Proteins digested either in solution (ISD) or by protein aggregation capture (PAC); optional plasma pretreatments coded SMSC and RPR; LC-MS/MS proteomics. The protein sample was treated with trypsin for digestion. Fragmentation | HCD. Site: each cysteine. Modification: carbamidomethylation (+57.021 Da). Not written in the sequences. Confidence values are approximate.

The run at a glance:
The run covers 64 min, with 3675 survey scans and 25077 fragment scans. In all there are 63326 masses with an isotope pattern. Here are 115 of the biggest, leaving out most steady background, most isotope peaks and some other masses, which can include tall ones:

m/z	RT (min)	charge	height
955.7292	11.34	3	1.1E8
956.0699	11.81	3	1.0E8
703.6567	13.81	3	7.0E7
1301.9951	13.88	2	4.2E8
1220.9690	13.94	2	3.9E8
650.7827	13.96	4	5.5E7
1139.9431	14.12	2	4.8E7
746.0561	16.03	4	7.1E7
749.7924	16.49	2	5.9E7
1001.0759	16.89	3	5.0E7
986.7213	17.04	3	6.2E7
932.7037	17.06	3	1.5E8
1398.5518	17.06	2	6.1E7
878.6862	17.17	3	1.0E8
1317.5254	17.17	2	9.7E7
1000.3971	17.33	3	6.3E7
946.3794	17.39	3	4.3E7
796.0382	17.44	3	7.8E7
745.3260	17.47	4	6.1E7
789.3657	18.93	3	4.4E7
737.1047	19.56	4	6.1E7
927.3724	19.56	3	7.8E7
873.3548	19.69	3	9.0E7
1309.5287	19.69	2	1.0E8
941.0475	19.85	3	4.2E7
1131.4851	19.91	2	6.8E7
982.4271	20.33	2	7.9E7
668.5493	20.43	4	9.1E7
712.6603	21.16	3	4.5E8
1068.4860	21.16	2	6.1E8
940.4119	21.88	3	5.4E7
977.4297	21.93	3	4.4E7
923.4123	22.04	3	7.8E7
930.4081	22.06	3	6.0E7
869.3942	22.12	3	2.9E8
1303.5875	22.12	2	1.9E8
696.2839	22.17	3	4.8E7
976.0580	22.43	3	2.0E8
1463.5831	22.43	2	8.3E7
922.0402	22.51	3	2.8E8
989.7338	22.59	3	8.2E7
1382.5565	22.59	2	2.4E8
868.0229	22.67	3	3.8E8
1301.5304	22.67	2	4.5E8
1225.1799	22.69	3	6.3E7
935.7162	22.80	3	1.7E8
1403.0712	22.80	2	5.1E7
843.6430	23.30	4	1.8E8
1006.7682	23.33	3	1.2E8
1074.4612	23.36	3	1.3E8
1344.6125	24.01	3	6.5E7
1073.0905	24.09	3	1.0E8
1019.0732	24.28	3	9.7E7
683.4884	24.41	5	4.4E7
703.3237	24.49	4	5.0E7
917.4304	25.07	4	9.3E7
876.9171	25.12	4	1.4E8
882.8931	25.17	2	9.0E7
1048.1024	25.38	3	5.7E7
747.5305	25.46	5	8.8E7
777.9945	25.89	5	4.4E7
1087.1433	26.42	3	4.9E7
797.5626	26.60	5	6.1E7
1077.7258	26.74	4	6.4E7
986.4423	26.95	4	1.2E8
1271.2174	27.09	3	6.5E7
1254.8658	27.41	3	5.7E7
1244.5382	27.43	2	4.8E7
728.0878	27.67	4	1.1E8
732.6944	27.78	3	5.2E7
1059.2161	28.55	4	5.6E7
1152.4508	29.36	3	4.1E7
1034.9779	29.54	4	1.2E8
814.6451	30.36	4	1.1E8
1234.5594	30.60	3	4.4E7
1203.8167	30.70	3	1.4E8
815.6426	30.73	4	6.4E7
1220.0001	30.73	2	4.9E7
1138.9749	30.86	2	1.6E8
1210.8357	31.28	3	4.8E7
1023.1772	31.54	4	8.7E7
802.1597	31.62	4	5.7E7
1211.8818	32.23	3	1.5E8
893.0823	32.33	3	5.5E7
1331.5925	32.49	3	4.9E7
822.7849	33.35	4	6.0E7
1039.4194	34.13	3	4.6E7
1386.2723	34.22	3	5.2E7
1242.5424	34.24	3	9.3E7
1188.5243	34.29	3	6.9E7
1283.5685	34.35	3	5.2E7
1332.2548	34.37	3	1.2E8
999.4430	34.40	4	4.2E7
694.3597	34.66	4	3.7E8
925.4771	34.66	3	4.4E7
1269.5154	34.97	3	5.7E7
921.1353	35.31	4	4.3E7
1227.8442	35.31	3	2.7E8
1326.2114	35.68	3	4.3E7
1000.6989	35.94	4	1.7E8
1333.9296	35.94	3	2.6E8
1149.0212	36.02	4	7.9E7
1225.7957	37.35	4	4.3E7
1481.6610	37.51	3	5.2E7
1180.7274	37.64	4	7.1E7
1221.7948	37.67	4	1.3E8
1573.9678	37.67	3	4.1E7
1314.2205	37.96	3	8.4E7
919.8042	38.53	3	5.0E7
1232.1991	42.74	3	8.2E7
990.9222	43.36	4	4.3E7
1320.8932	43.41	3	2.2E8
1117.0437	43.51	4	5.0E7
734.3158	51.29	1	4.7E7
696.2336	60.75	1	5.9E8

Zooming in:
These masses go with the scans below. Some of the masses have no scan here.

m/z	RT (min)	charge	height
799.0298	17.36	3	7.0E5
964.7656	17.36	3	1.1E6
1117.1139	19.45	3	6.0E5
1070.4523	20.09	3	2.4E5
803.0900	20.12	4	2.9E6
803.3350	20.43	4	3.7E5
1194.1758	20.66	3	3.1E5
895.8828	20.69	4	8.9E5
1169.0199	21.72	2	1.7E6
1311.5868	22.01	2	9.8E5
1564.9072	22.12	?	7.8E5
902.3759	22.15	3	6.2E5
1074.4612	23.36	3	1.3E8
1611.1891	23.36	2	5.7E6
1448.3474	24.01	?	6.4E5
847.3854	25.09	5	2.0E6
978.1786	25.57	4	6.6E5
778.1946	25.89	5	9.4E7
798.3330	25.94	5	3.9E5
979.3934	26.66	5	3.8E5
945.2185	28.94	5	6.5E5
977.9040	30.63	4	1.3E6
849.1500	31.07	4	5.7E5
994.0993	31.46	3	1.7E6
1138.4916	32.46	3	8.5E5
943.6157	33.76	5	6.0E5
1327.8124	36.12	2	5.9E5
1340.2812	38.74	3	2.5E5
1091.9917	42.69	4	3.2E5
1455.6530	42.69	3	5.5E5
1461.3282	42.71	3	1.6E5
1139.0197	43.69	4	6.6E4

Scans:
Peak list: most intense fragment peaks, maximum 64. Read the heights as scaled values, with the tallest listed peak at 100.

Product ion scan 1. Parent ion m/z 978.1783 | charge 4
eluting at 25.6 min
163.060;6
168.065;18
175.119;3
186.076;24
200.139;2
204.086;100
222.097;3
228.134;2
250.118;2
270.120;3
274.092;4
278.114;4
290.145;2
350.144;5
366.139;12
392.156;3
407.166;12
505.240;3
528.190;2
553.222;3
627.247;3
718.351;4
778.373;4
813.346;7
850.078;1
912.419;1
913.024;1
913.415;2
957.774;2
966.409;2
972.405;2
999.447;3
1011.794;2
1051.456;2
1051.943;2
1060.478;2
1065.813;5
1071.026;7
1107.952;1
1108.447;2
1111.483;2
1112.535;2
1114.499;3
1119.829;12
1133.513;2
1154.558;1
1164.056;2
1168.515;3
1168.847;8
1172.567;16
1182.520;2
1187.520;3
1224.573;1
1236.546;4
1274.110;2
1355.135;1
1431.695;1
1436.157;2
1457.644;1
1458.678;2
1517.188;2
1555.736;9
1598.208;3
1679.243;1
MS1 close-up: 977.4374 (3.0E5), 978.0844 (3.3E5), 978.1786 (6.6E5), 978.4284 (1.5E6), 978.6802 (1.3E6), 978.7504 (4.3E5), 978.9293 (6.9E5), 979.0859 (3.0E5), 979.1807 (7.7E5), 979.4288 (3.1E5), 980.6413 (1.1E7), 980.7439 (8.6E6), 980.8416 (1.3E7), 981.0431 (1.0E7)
Ions assigned: oxonium HexNAc 204.086, oxonium HexNAc-H2O 186.076, oxonium HexNAc-2H2O 168.065, Y1++ 1172.567, oxonium HexHexNAc 366.139, y(13)+ 1555.736, Y0++ 1071.026, y(13)++ 778.373, y(1)+ 175.119, oxonium Hex2HexNAc 528.190, a(2)+ 200.139, Y2++ 1274.110, y(9)+ 1111.483, y(12)+ 1458.678, Y5+++ 1011.794, Y4++ 1436.157, b(2)+ 228.134, Y4+++ 957.774, Y5++ 1517.188, y(2)+ 290.145, Y3++ 1355.135, y(10)+ 1224.573
Possible peptides:
1. NLTEKPPHIEVYETAEDR carrying about 1769 Da of N-glycan of unsettled composition	90%

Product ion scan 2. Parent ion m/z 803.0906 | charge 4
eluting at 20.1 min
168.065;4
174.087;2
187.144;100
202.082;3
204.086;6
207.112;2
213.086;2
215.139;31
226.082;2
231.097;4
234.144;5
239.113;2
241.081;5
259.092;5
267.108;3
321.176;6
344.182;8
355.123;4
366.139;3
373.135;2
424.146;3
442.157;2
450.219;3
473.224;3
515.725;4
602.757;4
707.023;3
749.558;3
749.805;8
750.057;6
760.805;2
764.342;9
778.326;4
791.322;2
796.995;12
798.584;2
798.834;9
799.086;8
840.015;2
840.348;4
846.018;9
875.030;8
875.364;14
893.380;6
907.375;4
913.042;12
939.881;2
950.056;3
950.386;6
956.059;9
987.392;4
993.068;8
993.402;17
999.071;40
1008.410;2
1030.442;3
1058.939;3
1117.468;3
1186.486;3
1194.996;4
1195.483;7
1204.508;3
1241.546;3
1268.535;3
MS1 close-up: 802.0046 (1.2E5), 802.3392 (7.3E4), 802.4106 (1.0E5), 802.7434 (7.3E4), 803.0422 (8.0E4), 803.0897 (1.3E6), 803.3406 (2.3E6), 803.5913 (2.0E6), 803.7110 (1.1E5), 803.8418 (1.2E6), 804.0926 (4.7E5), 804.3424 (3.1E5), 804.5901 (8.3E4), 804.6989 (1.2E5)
Ions assigned: a(2)+ 187.144, y(28)+++ 999.071, b(2)+ 215.139, y(17)++ 875.364, y(23)+++ 796.995, y(26)+++ 913.042, y(27)+++ 956.059, parent-NH3++++ 798.834, y(24)+++ 846.018, y(7)+ 764.342, parent-NH3++++ isotope 799.086, b(3)+ 344.182, y(25)+++ 875.030, y(28)++++ isotope 749.805, y(28)++++ 2nd isotope 750.057, y(8)+ 893.380, y(3)+ 321.176, int. EE-H2O 241.081, int. EE 259.092, y(2)+ 234.144, int. EE-CO 231.097, int. EEN-H2O 355.123, y(11)++ 602.757, y(23)++ 1194.996, y(9)++ 515.725, y(28)++++ 749.558, y(10)+ 1117.468, y(24)++ 1268.535, int. NS 202.082, y(20)++ 1058.939, y(11)+ 1204.508, y(11)-H2O+ 1186.486, int. HE 267.108, b(4)+ 473.224, y(4)+ 450.219, y(9)+ 1030.442, parent-H2O++++ 798.584, int. TH 239.113, y(19)++ 1008.410, y(18)++ 939.881, int. EEN 373.135, int. NS-CO 174.087, y(14)++ 760.805
Possible peptides:
1. TIEENSFGSQTHEAASNSDSSHEGQEESSK	99%

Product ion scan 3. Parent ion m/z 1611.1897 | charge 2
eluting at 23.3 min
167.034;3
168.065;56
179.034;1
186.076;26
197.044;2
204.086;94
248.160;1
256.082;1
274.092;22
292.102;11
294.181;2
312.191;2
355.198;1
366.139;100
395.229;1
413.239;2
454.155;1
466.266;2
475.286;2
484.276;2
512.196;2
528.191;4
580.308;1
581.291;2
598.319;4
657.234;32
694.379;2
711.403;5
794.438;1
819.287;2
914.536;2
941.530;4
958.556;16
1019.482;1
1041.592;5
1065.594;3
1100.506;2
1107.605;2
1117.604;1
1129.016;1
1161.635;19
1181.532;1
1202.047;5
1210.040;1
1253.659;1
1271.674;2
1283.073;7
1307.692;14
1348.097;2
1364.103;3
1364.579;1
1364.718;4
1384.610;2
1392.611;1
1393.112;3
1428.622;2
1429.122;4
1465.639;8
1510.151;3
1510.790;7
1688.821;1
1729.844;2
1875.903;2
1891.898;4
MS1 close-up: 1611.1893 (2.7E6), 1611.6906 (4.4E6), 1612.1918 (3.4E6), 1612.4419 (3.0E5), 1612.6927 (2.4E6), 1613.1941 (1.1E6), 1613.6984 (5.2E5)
Ions assigned: oxonium HexHexNAc 366.139, oxonium HexNAc 204.086, oxonium HexNAc-2H2O 168.065, oxonium HexHexNAcNeuAc 657.234, oxonium HexNAc-H2O 186.076, oxonium NeuAc-H2O 274.092, Y1+ 1161.635, Y0+ 958.556, Y1+Fuc+ 1307.692, oxonium NeuAc 292.102, b(7)+ 711.403, oxonium Hex2HexNAc 528.191, Y2+ 1364.718, b(6)+ 598.319, b(3)+ 312.191, b(4)+ 413.239, b(5)-H2O+ 466.266, b(5)+ 484.276, b(3)-H2O+ 294.181, b(7)-NH3+ 694.379, b(6)-NH3+ 581.291, y(4)+ 475.286, oxonium HexHexNAcFuc 512.196, b(6)-H2O+ 580.308, Y4+ 1688.821, y(2)+ 248.160, b(4)-H2O+ 395.229, b(8)-H2O+ 794.438
Possible peptides:
1. TPLTAN(+2262.81)ITK	90%

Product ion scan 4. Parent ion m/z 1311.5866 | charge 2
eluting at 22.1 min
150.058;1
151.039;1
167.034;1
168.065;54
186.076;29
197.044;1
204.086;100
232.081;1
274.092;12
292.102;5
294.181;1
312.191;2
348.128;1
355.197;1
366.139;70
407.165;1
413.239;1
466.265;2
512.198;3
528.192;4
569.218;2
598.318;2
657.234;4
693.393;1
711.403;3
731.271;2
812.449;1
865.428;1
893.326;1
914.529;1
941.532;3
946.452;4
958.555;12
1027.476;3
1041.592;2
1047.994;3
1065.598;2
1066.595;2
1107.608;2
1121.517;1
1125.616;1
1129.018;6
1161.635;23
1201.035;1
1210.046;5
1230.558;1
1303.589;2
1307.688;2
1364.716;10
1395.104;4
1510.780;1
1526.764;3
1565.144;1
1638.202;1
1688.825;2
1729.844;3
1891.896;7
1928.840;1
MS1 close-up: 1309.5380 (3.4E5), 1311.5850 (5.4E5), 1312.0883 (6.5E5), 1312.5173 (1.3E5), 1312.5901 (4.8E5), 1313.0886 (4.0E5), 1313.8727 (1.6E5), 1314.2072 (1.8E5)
Ions assigned: oxonium HexNAc 204.086, oxonium HexHexNAc 366.139, oxonium HexNAc-2H2O 168.065, oxonium HexNAc-H2O 186.076, Y1+ 1161.635, Y0+ 958.555, Y2+ 1364.716, oxonium Hex2HexNAc 528.192, b(7)+ 711.403, Y3+ 1526.764, b(6)+ 598.318, b(3)+ 312.191, Y4+ 1688.825, b(5)-H2O+ 466.265, b(3)-H2O+ 294.181, b(7)-H2O+ 693.393, b(4)+ 413.239, b(8)+ 812.449
Possible peptides:
1. TPLTANITK, glycosylated (about 1664 Da of glycan, composition uncertain)	90%

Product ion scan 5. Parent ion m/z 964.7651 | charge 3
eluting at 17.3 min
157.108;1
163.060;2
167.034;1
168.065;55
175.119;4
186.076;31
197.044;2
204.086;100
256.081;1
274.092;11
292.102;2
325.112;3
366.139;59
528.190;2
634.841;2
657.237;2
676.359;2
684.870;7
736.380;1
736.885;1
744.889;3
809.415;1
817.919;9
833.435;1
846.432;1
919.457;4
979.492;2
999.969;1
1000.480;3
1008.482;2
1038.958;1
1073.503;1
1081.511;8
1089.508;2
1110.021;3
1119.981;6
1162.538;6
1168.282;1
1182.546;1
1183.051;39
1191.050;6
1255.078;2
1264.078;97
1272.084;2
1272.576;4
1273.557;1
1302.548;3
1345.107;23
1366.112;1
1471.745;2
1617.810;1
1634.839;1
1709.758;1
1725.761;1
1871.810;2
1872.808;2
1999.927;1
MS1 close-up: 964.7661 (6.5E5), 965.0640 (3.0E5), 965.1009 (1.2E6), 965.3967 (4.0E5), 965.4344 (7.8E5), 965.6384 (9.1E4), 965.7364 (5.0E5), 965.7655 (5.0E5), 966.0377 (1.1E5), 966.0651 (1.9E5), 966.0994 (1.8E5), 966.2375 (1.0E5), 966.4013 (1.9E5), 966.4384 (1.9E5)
Ions assigned: nothing assigned
Possible peptides: unidentified

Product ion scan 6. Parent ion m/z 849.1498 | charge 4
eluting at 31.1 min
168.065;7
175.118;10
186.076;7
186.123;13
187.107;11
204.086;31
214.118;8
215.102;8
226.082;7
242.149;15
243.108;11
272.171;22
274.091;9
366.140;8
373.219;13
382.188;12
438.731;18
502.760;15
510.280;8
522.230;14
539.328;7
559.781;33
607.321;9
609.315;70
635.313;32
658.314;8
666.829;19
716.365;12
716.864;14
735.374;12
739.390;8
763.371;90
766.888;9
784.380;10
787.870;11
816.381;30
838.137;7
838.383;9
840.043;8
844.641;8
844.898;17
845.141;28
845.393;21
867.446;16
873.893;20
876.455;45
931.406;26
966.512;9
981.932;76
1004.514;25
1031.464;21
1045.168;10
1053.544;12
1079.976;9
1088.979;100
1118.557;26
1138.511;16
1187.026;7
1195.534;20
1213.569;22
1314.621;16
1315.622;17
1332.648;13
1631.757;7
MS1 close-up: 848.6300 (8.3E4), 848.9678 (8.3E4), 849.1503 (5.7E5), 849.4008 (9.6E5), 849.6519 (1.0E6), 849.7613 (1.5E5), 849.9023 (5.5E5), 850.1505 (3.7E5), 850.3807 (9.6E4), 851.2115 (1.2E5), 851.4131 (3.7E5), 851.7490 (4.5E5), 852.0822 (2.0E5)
Ions assigned: y(19)++ 1088.979, b(6)+ 763.371, y(17)++ 981.932, b(10)++ 609.315, b(7)+ 876.455, b(9)++ 559.781, b(5)+ 635.313, y(14)++ 816.381, b(9)+ 1118.557, y(16)++ 931.406, b(8)+ 1004.514, y(2)+ 272.171, y(10)+ 1213.569, y(18)++ 1031.464, y(15)++ 873.893, y(21)++ 1195.534, b(11)++ 666.829, b(7)++ 438.731, parent-NH3++++ 844.898, b(11)-NH3+ 1315.622, y(11)+ 1314.621, y(20)++ 1138.511, y(7)+ 867.446, int. LQ 242.149, b(8)++ 502.760, b(4)+ 522.230, b(12)++ isotope 716.864, y(3)+ 373.219, b(11)+ 1332.648, int. NV-CO 186.123, y(9)+ 1053.544, b(12)++ 716.365, b(6)++ 382.188, a(6)+ 735.374, y(13)++ 787.870, int. SV 187.107, int. QN 243.108, y(1)+ 175.118, a(5)+ 607.321, b(13)++ 766.888, y(19)-H2O++ 1079.976, y(8)+ 966.512, parent-H2O++++ 844.641, y(4)+ 510.280, int. NV 214.118, b(11)-NH3++ 658.314, y(22)+++ 840.043, int. VD 215.102, y(14)+ 1631.757, y(21)-NH3++ 1187.026
Possible peptides:
1. RDYSLQIQNVDVTDDGPYTCSVQTQHTPR	99%

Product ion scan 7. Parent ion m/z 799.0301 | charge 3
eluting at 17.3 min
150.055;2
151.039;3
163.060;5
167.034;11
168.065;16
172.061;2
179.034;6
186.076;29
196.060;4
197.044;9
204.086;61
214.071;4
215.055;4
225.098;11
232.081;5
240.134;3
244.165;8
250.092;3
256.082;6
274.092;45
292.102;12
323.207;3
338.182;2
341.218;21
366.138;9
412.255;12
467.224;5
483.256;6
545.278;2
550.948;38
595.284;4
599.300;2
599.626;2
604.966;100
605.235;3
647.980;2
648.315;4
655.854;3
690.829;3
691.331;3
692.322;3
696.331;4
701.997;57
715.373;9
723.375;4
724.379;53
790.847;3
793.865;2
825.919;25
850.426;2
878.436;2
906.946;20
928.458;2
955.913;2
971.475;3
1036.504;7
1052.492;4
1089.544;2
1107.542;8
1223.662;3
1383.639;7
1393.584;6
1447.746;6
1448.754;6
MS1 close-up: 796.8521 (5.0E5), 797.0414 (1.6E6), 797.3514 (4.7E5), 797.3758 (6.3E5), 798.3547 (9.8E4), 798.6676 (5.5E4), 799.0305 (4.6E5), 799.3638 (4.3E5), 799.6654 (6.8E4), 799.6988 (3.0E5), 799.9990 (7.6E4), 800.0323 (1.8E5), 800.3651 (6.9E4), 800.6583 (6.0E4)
Ions assigned: oxonium HexNAc 204.086, Y0++ 724.379, oxonium NeuAc-H2O 274.092, Y1+++ 550.948, oxonium HexNAc-H2O 186.076, Y1++ 825.919, y(3)+ 341.218, oxonium HexNAc-2H2O 168.065, oxonium NeuAc 292.102, y(4)+ 412.255, b(2)+ 225.098, oxonium HexHexNAc 366.138, y(2)+ 244.165, b(10)+ 1107.542, b(9)+ 1036.504, Y0+ isotope 1448.754, Y0+++ 483.256, Y0+ 1447.746, b(4)+ 467.224, b(6)+ 723.375, b(5)+ 595.284, y(11)+ 1223.662, y(12)++ 655.854, y(3)-H2O+ 323.207, b(3)+ 338.182
Possible peptides:
1. HSLEQKPTDAPPK, carrying O-linked sugar of composition HexNAc1Hex1NeuAc2 (+947.323 Da) at an undetermined site	90%

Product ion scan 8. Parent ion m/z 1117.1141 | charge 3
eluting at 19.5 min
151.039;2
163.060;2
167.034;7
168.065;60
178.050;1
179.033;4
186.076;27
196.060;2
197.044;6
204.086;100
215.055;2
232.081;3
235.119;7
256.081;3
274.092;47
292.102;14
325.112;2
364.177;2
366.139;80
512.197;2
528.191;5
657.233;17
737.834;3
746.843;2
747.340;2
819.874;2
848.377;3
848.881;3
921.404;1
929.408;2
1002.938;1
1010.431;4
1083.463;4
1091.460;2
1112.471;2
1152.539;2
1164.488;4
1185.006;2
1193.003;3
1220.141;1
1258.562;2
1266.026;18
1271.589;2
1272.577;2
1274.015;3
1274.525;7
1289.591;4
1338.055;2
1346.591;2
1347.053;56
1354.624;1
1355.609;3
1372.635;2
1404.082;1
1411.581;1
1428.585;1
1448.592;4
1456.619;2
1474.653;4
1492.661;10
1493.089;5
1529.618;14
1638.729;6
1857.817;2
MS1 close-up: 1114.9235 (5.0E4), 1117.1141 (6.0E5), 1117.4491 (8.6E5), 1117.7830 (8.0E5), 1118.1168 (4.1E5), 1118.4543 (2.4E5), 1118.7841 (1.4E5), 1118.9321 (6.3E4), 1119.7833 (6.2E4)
Ions assigned: oxonium HexNAc 204.086, oxonium HexHexNAc 366.139, oxonium HexNAc-2H2O 168.065, oxonium NeuAc-H2O 274.092, oxonium HexNAc-H2O 186.076, oxonium HexHexNAcNeuAc 657.233, oxonium NeuAc 292.102, Y1+ 1492.661, b(2)+ 235.119, Y1+Fuc+ 1638.729, oxonium Hex2HexNAc 528.191, Y4++ 1010.431, Y0+ 1289.591, Y2++ isotope 848.881, Y2++ 848.377, Y1+Fuc++ 819.874, Y3++ 929.408, Y1++ isotope 747.340, b(3)-H2O+ 364.177, Y3+ 1857.817, y(10)+ 1152.539, Y1++ 746.843, Y5++ 1091.460, oxonium HexHexNAcFuc 512.197, Y2+Fuc++ 921.404
Possible peptides:
1. HPFTGDN(+2059.73)CTIK	90%

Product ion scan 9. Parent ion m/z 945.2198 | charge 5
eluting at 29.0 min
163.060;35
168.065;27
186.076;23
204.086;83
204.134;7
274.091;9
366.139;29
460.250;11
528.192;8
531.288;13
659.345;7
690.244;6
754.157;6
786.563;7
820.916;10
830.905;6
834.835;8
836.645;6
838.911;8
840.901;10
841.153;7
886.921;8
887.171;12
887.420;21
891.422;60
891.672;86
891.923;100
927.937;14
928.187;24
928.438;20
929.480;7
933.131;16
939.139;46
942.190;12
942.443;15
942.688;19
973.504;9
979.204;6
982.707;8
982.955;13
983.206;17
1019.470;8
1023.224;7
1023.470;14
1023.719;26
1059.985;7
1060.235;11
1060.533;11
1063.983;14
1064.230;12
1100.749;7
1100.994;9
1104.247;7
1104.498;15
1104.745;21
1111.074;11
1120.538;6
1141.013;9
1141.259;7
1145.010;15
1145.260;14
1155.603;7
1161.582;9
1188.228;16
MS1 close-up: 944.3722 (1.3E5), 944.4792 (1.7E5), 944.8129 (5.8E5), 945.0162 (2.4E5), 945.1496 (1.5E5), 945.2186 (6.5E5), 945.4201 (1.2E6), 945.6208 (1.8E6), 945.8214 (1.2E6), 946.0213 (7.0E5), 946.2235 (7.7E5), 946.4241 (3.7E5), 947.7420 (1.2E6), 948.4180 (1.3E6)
Ions assigned: nothing assigned
Possible peptides: no reliable match

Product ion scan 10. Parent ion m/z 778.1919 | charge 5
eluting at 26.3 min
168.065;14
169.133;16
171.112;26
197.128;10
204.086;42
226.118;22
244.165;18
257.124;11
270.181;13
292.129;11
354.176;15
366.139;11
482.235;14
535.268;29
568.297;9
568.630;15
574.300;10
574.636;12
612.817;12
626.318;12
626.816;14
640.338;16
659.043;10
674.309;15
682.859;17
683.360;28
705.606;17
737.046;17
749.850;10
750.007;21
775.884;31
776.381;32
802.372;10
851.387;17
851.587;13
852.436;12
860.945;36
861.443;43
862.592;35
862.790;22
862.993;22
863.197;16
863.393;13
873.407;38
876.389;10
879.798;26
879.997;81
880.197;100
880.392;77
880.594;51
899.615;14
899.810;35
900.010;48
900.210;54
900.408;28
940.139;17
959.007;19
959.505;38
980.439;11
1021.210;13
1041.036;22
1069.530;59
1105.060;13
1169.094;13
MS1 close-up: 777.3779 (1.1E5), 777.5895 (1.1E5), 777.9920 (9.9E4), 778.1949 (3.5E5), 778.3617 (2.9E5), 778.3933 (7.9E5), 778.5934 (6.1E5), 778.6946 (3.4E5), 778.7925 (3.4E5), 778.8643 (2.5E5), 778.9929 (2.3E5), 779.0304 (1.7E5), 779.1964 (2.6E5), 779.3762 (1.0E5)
Ions assigned: y(10)+ 1069.530, b(15)++ 861.443, b(17)++ 959.505, y(8)+ 873.407, y(14)++ isotope 776.381, y(14)++ 775.884, y(10)++ 535.268, b(11)++ 683.360, b(18)++ 1041.036, b(24)+++ 940.139, b(19)+++ 737.046, int. QQP 354.176, y(6)+ 674.309, int. QQPQ 482.235, b(10)++ 626.816, b(20)++ 1169.094, b(19)++ 1105.060, b(15)-H2O++ 852.436, b(15)+++ 574.636, y(7)+ 802.372
Possible peptides:
1. RPLEQ(+0.98)QQPHHIPTSAPVYQQPQQQPVAQSYGGYK	20%
2. RPLEQQQ(+0.98)PHHIPTSAPVYQQPQQQPVAQSYGGYK	20%
3. RPLEQQ(+0.98)QPHHIPTSAPVYQQPQQQPVAQSYGGYK	15%
4. RPLEQQQPHHIPTSAPVYQ(+0.98)QPQQQPVAQSYGGYK	15%
5. none of these	30%

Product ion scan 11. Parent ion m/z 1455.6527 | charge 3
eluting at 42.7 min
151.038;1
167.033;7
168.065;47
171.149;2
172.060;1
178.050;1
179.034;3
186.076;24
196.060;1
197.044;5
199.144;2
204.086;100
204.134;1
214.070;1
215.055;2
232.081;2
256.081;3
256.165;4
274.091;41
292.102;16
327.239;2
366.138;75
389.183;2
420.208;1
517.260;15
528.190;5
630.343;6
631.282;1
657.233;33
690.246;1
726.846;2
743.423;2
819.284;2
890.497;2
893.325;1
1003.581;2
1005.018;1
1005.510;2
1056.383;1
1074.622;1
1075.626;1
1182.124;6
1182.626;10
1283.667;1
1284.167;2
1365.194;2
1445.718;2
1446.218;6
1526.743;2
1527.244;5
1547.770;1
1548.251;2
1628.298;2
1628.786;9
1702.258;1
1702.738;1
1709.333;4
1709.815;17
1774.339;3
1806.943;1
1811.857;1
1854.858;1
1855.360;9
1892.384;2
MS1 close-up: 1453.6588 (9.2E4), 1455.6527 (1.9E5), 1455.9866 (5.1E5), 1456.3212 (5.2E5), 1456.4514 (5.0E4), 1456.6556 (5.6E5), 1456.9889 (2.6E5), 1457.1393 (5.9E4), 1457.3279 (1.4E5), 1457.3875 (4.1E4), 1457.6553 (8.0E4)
Ions assigned: oxonium HexNAc 204.086, oxonium HexHexNAc 366.138, oxonium HexNAc-2H2O 168.065, oxonium NeuAc-H2O 274.091, oxonium HexHexNAcNeuAc 657.233, oxonium HexNAc-H2O 186.076, oxonium NeuAc 292.102, y(5)+ 517.260, Y1++ isotope 1182.626, y(6)+ 630.343, Y1++ 1182.124, oxonium Hex2HexNAc 528.190, Y5++ isotope 1527.244, b(3)+ 256.165, Y2++ isotope 1284.167, y(8)+ 890.497, a(2)+ 171.149, Y4++ 1445.718, Y5++ 1526.743, y(9)+ 1003.581, int. PYQ 389.183, b(2)+ 199.144, Y2++ 1283.667, y(10)+ isotope 1075.626, y(2)+ 204.134, y(4)+ 420.208, int. PYQGNA 631.282, y(10)+ 1074.622
Possible peptides:
1. VVGVPYQGN(+2204.77)ATALFILPSEGK	90%

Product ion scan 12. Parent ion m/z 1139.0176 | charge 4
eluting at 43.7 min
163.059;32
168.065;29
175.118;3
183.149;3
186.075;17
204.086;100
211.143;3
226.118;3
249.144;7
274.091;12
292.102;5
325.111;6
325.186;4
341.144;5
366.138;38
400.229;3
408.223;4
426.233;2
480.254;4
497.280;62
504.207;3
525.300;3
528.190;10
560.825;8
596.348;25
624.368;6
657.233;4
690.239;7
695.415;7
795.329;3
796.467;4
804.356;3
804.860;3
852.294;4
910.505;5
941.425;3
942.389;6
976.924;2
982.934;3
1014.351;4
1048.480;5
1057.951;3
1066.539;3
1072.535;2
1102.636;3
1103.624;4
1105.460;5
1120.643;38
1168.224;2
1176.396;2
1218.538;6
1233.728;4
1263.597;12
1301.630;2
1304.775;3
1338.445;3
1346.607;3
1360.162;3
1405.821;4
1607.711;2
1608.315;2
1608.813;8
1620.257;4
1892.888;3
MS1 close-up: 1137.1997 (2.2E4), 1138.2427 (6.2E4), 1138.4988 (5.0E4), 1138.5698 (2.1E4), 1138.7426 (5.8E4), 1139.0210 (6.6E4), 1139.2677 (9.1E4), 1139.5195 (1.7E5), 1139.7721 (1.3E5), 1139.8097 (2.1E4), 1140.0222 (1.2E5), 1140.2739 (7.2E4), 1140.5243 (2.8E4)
Ions assigned: nothing assigned
Possible peptides: no peptide assigned

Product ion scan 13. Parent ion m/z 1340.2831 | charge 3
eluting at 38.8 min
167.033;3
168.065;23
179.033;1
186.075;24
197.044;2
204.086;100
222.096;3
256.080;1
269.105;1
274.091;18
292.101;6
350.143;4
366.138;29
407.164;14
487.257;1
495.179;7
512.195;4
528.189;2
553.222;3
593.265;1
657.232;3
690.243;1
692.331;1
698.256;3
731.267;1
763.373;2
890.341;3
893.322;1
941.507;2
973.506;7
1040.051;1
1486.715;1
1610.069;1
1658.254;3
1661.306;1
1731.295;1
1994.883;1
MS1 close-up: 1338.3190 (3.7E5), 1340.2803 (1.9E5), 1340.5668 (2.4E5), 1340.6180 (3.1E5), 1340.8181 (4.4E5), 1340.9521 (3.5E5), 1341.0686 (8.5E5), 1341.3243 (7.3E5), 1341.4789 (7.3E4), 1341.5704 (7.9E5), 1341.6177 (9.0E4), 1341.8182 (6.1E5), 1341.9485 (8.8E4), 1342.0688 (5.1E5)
Ions assigned: nothing assigned
Possible peptides: none found

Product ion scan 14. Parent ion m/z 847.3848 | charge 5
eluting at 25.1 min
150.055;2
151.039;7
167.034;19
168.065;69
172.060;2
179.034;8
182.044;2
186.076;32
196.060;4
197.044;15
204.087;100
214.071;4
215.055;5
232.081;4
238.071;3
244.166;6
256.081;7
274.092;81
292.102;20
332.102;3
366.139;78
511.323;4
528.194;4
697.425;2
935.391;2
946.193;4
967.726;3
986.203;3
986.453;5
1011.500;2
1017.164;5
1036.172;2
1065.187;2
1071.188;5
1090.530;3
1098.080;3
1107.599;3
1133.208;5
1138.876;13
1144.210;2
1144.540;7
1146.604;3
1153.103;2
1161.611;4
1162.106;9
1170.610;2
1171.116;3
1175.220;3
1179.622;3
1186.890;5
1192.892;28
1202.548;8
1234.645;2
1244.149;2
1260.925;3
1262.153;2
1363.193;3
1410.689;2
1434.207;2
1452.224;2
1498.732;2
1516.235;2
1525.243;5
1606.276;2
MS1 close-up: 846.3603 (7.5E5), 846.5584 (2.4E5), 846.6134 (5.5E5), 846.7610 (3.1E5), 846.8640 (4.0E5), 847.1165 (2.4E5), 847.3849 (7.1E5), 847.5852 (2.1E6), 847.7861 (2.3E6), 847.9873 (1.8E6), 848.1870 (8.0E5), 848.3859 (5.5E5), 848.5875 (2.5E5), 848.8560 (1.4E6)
Ions assigned: nothing assigned
Possible peptides: unidentified

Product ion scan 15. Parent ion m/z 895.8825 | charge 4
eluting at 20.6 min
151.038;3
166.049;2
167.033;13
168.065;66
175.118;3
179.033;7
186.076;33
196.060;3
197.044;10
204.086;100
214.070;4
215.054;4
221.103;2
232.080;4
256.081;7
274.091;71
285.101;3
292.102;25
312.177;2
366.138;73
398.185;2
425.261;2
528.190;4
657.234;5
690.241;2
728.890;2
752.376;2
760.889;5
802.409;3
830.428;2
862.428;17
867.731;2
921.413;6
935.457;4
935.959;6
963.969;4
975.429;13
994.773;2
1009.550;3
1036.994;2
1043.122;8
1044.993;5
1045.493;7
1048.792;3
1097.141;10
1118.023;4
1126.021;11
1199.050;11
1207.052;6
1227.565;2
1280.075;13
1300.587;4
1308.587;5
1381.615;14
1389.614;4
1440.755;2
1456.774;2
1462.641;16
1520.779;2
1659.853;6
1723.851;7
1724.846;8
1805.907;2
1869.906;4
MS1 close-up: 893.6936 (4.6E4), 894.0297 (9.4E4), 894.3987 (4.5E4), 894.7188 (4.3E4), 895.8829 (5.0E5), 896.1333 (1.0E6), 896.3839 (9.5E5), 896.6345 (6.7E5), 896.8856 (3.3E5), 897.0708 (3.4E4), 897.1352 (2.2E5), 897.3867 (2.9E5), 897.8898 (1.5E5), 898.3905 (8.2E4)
Ions assigned: oxonium HexNAc 204.086, oxonium HexHexNAc 366.138, oxonium NeuAc-H2O 274.091, oxonium HexNAc-2H2O 168.065, oxonium HexNAc-H2O 186.076, oxonium NeuAc 292.102, Y1++ 862.428, Y4++ 1126.021, Y1+ isotope 1724.846, Y1+ 1723.851, Y3++ isotope 1045.493, Y1+Fuc++ isotope 935.959, Y5++ 1207.052, oxonium HexHexNAcNeuAc 657.234, Y3++ 1044.993, Y0++ 760.889, Y1+Fuc+ 1869.906, Y1+Fuc++ 935.457, Y2++ 963.969, oxonium Hex2HexNAc 528.190, y(1)+ 175.118, y(9)+ 1009.550, b(2)+ 285.101, Y2+Fuc++ 1036.994, y(2)+ 312.177, b(2)-CH4SO+ 221.103, Y0+ 1520.779, y(3)+ 425.261, b(3)+ 398.185
Possible peptides:
1. M(+15.99)HLN(+2059.73)GSNVQVLHR	90%

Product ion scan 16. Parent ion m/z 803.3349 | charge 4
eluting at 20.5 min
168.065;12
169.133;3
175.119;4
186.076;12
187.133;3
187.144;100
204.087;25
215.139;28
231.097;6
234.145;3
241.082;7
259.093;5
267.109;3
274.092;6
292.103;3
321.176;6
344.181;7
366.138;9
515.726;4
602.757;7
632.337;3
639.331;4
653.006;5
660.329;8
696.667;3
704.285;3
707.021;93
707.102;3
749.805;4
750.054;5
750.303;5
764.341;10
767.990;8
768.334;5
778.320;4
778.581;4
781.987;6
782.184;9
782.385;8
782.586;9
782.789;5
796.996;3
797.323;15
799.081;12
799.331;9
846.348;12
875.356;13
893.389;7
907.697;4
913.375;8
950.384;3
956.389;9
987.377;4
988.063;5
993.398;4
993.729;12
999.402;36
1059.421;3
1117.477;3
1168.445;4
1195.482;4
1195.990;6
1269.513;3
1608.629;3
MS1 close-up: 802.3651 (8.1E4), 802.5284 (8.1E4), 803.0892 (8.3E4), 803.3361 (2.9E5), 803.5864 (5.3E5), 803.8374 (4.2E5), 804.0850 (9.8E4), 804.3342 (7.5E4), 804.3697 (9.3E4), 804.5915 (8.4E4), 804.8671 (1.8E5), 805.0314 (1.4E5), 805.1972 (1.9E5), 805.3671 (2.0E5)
Relative to scan 2, this peptide measures about 0.98 Da heavier. Recurring here: scan 2's b(3)+, y(2)+, y(3)+, y(7)+, y(8)+, y(9)++, y(10)+ and y(11)++. Moved by the same mass, divided by the ion's charge: that scan's y(20)++ to 1059.421, y(23)++ to 1195.482, y(23)+++ to 797.323, y(24)+++ to 846.348, y(25)+++ to 875.356.
Ions assigned: a(2)+ 187.144, y(28)+++ 999.402, b(2)+ 215.139, y(23)+++ 797.323, y(25)+++ 875.356, y(24)+++ 846.348, parent-NH3++++ 799.081, y(7)+ 764.341, parent-NH3++++ isotope 799.331, y(27)+++ 956.389, y(26)+++ 913.375, b(3)+ 344.181, y(8)+ 893.389, y(11)++ 602.757, int. EE-H2O 241.082, y(23)++ isotope 1195.990, int. EE-CO 231.097, y(3)+ 321.176, int. EE 259.093, y(28)++++ isotope 750.054, y(28)++++ 2nd isotope 750.303, y(28)++++ 749.805, y(9)++ 515.726, y(22)+++ 778.320, y(23)++ 1195.482, y(10)+ 1117.477, y(2)+ 234.145, int. HE 267.109, y(20)++ 1059.421, y(15)+ 1608.629
Possible peptides:
1. TIEENSFGSQTHEAASN(+0.98)SDSSHEGQEESSK	75%
2. none of these	25%

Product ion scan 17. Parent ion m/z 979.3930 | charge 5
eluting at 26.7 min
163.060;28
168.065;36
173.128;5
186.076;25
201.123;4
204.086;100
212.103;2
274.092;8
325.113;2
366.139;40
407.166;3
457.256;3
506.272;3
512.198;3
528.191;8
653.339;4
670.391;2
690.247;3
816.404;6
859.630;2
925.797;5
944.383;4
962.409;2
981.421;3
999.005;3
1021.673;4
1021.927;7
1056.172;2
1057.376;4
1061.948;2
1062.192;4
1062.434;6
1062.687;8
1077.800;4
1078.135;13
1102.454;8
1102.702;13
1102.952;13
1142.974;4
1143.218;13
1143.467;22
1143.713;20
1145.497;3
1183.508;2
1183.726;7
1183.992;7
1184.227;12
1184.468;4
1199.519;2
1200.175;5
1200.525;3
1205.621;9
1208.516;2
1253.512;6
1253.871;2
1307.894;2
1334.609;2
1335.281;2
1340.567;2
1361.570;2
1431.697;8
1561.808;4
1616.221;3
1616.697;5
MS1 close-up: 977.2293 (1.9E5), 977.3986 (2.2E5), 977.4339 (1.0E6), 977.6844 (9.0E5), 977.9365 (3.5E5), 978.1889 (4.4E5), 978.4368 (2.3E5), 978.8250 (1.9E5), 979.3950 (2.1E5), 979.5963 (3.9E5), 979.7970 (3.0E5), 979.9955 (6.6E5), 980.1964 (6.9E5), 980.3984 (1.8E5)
Ions assigned: nothing assigned
Possible peptides: unassigned

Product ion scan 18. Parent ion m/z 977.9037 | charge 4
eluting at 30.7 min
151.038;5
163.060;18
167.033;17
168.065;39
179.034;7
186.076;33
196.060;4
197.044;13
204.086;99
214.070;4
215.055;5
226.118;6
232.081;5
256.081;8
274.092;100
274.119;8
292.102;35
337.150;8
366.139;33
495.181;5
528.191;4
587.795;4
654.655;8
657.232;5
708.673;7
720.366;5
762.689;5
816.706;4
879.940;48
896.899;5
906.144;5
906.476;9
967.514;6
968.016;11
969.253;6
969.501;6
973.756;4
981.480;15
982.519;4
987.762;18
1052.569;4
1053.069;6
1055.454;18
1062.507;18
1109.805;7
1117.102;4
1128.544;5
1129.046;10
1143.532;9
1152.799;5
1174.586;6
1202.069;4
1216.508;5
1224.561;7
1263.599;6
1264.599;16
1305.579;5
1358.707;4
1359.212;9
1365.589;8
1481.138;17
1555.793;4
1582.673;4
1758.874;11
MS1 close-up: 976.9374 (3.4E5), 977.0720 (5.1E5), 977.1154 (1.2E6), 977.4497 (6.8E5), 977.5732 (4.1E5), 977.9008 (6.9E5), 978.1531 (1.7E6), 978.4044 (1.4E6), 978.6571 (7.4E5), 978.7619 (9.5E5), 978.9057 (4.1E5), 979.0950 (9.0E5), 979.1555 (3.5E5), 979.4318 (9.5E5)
Ions assigned: nothing assigned
Possible peptides: no reliable match

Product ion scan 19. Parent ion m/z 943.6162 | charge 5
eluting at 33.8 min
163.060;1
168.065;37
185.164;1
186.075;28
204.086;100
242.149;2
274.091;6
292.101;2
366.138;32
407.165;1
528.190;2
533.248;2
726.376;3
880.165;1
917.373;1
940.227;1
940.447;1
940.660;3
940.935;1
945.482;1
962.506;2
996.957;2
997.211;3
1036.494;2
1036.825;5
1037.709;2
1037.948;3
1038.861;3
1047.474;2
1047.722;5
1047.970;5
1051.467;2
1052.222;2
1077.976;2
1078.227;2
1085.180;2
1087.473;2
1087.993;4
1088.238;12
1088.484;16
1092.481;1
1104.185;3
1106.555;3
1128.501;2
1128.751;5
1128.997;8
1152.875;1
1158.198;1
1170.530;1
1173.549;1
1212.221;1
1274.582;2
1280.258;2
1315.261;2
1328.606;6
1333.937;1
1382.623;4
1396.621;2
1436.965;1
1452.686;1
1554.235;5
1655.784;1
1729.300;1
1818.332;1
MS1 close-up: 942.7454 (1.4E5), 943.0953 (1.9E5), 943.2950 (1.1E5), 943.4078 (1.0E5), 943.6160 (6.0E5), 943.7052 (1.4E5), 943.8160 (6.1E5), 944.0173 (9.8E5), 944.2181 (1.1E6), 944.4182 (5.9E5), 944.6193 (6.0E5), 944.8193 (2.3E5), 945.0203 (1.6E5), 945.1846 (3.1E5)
Ions assigned: oxonium HexNAc 204.086, oxonium HexNAc-2H2O 168.065, oxonium HexHexNAc 366.138, oxonium HexNAc-H2O 186.075, Y1++ 1554.235, Y2+++ 1104.185, b(20)++ 1106.555, y(9)+ 1087.473, y(12)+ 1396.621, y(4)+ 533.248, b(2)+ 242.149, oxonium Hex2HexNAc 528.190, Y1+Fuc+++ 1085.180, Y4+++ 1212.221, Y2++ 1655.784, Y2+Fuc+++ 1152.875, y(7)+ 917.373, Y3+++ 1158.198, Y0++ 1452.686
Possible peptides:
1. IQGEEIVFHDLNLTAHGISHCPTCR plus an N-glycan near 1810 Da; its composition is open	90%

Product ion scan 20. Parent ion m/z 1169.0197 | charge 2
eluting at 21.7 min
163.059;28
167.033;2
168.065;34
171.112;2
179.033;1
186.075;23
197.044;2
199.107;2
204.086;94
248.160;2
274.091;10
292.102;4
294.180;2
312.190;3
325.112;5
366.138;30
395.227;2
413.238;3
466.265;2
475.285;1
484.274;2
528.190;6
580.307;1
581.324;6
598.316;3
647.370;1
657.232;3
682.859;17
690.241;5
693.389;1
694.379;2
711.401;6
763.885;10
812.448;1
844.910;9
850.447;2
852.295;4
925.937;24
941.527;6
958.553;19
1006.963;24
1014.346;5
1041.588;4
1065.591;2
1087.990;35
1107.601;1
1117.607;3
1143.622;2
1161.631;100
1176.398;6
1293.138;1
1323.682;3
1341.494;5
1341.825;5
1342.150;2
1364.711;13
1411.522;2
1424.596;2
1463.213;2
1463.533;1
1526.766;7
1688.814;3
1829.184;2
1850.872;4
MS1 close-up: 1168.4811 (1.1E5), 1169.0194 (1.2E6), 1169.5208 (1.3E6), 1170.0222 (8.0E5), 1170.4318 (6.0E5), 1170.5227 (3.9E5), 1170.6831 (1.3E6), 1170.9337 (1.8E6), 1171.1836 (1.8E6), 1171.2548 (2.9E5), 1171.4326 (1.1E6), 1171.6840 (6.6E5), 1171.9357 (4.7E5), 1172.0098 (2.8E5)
Ions assigned: Y1+ 1161.631, oxonium HexNAc 204.086, oxonium HexNAc-2H2O 168.065, oxonium HexHexNAc 366.138, Y5++ 925.937, oxonium HexNAc-H2O 186.075, Y0+ 958.553, Y2++ 682.859, Y2+ 1364.711, Y3++ 763.885, Y4++ 844.910, Y3+ 1526.766, Y1++ 581.324, b(7)+ 711.401, oxonium Hex2HexNAc 528.190, Y5+ 1850.872, b(6)+ 598.316, Y4+ 1688.814, b(4)+ 413.238, b(3)+ 312.190, b(5)-H2O+ 466.265, b(3)-H2O+ 294.180, y(2)+ 248.160, b(7)-NH3+ 694.379, a(2)+ 171.112, b(2)+ 199.107, b(5)+ 484.274, b(4)-H2O+ 395.227, b(7)-H2O+ 693.389, y(4)+ 475.285, y(6)+ 647.370, b(6)-H2O+ 580.307, b(8)+ 812.448
Possible peptides:
1. TPLTANITK with an N-glycan of about 1378 Da, composition not settled	90%

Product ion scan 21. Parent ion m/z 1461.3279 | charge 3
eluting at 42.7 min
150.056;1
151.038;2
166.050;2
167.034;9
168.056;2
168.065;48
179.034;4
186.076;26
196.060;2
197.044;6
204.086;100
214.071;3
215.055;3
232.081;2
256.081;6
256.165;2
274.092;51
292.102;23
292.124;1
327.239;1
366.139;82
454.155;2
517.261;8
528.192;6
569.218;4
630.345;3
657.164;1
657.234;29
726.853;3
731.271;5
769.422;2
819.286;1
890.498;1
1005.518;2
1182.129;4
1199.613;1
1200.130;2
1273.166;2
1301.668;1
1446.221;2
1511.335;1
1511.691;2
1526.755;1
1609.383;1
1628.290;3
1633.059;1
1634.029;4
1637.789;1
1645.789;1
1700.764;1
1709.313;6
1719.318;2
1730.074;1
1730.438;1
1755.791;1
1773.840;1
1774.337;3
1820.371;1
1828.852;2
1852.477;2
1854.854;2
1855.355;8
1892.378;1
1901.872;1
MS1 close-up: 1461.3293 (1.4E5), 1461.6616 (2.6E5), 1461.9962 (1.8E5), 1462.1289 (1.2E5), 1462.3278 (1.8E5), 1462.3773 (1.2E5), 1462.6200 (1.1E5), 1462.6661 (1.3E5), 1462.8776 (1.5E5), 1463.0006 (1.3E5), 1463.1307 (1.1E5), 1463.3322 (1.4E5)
Ions assigned: oxonium HexNAc 204.086, oxonium HexHexNAc 366.139, oxonium NeuAc-H2O 274.092, oxonium HexNAc-2H2O 168.065, oxonium HexHexNAcNeuAc 657.234, oxonium HexNAc-H2O 186.076, oxonium NeuAc 292.102, y(5)+ 517.261, oxonium Hex2HexNAc 528.192, Y1++ 1182.129, y(6)+ 630.345, b(3)+ 256.165, y(8)+ 890.498, Y5++ 1526.755
Possible peptides:
1. VVGVPYQGNATALFILPSEGK with an N-glycan of about 2222 Da, composition not settled	90%

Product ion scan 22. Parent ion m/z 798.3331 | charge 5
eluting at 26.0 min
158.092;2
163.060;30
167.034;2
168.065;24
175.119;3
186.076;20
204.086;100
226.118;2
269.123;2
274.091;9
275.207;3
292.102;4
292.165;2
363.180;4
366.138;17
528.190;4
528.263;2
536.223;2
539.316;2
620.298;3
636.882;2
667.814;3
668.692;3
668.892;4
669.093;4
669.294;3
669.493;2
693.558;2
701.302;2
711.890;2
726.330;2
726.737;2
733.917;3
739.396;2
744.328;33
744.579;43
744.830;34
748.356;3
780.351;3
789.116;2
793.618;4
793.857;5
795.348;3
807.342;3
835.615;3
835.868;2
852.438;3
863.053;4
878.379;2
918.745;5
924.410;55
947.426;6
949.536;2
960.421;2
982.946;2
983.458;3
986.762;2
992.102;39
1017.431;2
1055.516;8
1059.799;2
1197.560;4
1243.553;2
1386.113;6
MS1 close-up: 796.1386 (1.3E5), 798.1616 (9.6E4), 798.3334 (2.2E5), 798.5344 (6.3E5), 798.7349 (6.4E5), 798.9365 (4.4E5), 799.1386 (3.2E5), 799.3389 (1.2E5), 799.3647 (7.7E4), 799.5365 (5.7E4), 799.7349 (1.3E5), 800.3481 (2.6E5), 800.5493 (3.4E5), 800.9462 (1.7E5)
Ions assigned: oxonium HexNAc 204.086, Y0+++ 924.410, Y1++++ isotope 744.579, Y1+++ 992.102, Y1++++ 2nd isotope 744.830, Y1++++ 744.328, oxonium HexNAc-2H2O 168.065, oxonium HexNAc-H2O 186.076, oxonium HexHexNAc 366.138, y(16)++ 947.426, Y0++ 1386.113, oxonium Hex2HexNAc 528.190, Y3^5 isotope 668.892, y(10)+ 1197.560, Y3^5 2nd isotope 669.093, Y3++++ 835.615, y(2)+ 275.207, y(8)+ 983.458, y(11)++ 667.814, Y3^5 668.692, Y3^5 3rd isotope 669.294, b(7)+ 807.342, b(8)+ 878.379, int. YK 292.165, Y2+++ 1059.799, Y3++++ isotope 835.868, Y0++++ 693.558, y(6)+ 739.396, y(17)++ 982.946, y(4)+ 539.316, a(2)+ 158.092, int. APG 226.118, b(3)-H2O+ 269.123
Possible peptides:
1. NATYGHYAPGEEFHDVEDAETYKK with an N-glycan of about 1216 Da, composition not settled	90%

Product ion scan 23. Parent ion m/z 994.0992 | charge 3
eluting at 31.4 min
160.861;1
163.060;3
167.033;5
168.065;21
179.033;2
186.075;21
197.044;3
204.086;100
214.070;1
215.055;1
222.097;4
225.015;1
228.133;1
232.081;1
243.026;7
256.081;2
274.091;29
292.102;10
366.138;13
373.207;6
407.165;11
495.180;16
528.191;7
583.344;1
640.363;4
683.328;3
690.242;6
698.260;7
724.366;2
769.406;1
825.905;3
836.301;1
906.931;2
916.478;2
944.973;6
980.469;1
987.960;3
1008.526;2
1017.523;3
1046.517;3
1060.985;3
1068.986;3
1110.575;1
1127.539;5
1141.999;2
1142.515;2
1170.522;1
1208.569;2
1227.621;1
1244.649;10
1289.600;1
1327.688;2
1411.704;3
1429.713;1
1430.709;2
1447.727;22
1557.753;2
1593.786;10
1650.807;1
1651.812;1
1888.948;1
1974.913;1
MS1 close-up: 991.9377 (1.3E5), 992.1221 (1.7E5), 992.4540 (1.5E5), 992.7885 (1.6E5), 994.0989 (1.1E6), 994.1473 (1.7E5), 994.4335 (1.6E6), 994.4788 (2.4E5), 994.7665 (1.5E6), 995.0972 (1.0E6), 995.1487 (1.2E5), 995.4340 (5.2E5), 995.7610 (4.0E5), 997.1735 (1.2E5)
Ions assigned: oxonium HexNAc 204.086, oxonium NeuAc-H2O 274.091, Y1+ 1447.727, oxonium HexNAc-H2O 186.075, oxonium HexNAc-2H2O 168.065, oxonium HexHexNAc 366.138, Y1+Fuc+ 1593.786, oxonium NeuAc 292.102, Y0+ 1244.649, oxonium Hex2HexNAc 528.191, y(3)+ 373.207, y(6)+ 640.363, Y2++ 825.905, y(9)+ 1017.523, Y4++ 987.960, Y5++ 1068.986, Y3++ 906.931, y(8)+ 916.478, Y1++ 724.366, Y2+ isotope 1651.812, Y4+ 1974.913, y(7)+ 769.406, y(5)+ 583.344, Y2+ 1650.807, b(2)+ 228.133
Possible peptides:
1. N(+1735.63)LTFEGPLPEK	90%

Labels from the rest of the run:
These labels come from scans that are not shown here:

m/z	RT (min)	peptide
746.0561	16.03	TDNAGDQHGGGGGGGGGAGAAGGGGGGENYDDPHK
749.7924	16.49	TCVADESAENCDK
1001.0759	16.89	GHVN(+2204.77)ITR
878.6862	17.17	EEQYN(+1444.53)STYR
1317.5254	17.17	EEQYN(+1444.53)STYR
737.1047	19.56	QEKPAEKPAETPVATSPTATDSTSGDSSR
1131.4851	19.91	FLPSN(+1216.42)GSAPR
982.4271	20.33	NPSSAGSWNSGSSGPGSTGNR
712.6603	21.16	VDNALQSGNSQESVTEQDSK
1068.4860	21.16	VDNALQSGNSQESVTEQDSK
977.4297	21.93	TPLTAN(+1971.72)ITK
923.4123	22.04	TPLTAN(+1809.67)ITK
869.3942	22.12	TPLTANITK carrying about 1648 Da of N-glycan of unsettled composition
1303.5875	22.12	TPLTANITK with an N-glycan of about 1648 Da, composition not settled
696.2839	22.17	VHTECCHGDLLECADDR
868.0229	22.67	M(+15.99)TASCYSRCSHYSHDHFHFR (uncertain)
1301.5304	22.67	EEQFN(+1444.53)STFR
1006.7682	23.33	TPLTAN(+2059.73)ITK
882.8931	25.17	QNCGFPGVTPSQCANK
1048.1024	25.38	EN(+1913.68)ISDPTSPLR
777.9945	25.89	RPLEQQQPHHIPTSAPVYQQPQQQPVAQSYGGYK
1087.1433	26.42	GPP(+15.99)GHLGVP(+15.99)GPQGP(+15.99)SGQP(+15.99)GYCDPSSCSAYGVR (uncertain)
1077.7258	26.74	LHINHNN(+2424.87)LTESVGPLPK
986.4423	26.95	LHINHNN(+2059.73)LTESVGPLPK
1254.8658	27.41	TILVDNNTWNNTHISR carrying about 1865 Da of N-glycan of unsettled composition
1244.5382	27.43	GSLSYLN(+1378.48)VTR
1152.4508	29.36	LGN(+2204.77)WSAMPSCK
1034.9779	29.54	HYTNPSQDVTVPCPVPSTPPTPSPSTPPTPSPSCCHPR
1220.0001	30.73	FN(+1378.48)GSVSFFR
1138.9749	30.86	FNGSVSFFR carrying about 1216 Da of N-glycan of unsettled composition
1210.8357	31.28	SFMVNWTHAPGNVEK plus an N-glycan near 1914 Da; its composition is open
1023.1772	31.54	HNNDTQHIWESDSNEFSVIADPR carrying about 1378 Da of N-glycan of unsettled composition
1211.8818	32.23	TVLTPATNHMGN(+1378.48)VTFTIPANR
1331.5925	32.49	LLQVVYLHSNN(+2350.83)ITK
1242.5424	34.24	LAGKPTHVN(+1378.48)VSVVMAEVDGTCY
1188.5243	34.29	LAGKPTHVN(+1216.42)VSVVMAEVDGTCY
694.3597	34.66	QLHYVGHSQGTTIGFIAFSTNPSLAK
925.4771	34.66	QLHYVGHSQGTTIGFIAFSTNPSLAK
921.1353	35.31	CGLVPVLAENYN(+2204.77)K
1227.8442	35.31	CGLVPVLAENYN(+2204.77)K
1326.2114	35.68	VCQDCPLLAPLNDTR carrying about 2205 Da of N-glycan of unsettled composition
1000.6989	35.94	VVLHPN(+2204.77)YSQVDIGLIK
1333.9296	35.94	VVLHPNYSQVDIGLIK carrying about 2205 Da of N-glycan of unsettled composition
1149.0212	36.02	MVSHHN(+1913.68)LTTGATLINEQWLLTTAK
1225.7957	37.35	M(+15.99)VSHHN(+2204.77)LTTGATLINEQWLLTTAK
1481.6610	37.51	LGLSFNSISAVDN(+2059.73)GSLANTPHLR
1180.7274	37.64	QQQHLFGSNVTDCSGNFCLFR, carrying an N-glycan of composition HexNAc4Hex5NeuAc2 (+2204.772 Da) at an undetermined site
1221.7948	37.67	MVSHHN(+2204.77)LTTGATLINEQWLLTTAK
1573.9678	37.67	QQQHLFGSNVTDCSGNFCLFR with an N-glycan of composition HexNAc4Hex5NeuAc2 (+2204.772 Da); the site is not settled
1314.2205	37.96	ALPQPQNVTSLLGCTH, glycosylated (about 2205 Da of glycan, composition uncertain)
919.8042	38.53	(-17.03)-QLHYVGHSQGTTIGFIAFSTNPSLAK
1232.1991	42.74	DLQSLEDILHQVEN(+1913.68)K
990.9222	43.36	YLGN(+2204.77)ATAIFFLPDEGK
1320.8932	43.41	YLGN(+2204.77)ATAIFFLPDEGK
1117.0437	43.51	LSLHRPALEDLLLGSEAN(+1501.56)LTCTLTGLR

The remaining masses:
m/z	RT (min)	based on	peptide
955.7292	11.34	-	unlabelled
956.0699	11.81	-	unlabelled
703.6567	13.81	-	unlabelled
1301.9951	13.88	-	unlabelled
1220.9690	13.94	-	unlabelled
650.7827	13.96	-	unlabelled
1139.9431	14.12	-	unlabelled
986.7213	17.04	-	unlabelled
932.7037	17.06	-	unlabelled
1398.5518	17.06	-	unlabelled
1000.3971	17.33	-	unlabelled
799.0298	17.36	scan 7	HSLEQKPTDAPPK with O-linked sugar of composition HexNAc1Hex1NeuAc2 (+947.323 Da); the site is not settled
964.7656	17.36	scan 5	unlabelled
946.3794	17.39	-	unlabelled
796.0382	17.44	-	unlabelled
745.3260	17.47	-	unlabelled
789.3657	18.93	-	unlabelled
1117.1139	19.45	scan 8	HPFTGDN(+2059.73)CTIK
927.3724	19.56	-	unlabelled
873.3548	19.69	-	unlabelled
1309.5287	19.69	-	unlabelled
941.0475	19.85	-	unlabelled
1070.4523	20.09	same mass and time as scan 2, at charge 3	TIEENSFGSQTHEAASNSDSSHEGQEESSK
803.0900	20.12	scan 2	TIEENSFGSQTHEAASNSDSSHEGQEESSK
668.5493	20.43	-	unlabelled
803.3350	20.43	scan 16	TIEENSFGSQTHEAASN(+0.98)SDSSHEGQEESSK (uncertain)
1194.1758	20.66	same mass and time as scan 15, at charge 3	M(+15.99)HLN(+2059.73)GSNVQVLHR
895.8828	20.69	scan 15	M(+15.99)HLN(+2059.73)GSNVQVLHR
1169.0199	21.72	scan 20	TPLTANITK carrying about 1378 Da of N-glycan of unsettled composition
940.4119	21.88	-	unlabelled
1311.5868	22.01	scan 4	TPLTANITK, glycosylated (about 1664 Da of glycan, composition uncertain)
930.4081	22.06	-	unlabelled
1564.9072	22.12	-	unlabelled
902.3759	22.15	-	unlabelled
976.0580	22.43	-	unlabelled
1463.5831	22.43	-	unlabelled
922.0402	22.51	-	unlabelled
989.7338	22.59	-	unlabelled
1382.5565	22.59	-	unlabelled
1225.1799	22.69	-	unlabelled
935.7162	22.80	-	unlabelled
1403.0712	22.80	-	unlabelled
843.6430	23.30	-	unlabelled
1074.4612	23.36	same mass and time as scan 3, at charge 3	TPLTAN(+2262.81)ITK
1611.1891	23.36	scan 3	TPLTAN(+2262.81)ITK
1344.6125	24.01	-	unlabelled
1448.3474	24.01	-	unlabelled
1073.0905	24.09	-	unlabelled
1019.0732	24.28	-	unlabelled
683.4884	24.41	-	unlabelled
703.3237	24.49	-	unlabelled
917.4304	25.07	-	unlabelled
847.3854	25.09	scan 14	unlabelled
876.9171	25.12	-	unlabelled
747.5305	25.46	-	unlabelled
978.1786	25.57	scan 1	NLTEKPPHIEVYETAEDR, glycosylated (about 1769 Da of glycan, composition uncertain)
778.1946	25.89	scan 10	RPLEQ(+0.98)QQPHHIPTSAPVYQQPQQQPVAQSYGGYK (only a guess)
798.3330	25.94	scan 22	NATYGHYAPGEEFHDVEDAETYKK with an N-glycan of about 1216 Da, composition not settled
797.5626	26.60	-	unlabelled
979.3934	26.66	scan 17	unlabelled
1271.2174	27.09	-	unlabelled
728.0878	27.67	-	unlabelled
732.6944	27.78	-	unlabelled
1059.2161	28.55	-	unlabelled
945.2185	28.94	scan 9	unlabelled
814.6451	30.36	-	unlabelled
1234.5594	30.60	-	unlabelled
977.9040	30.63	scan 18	unlabelled
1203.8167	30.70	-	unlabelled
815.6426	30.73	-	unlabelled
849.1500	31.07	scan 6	RDYSLQIQNVDVTDDGPYTCSVQTQHTPR
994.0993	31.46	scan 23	N(+1735.63)LTFEGPLPEK
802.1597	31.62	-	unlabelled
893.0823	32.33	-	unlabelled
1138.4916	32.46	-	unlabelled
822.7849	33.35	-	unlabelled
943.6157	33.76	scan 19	IQGEEIVFHDLNLTAHGISHCPTCR plus an N-glycan near 1810 Da; its composition is open
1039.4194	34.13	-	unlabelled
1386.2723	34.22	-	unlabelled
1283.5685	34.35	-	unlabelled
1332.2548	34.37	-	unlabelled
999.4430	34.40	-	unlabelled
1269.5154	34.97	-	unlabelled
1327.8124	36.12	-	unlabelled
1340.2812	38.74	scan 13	unlabelled
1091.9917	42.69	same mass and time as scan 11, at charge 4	VVGVPYQGN(+2204.77)ATALFILPSEGK
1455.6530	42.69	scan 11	VVGVPYQGN(+2204.77)ATALFILPSEGK
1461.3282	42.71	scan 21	VVGVPYQGNATALFILPSEGK plus an N-glycan near 2222 Da; its composition is open
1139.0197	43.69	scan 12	unlabelled
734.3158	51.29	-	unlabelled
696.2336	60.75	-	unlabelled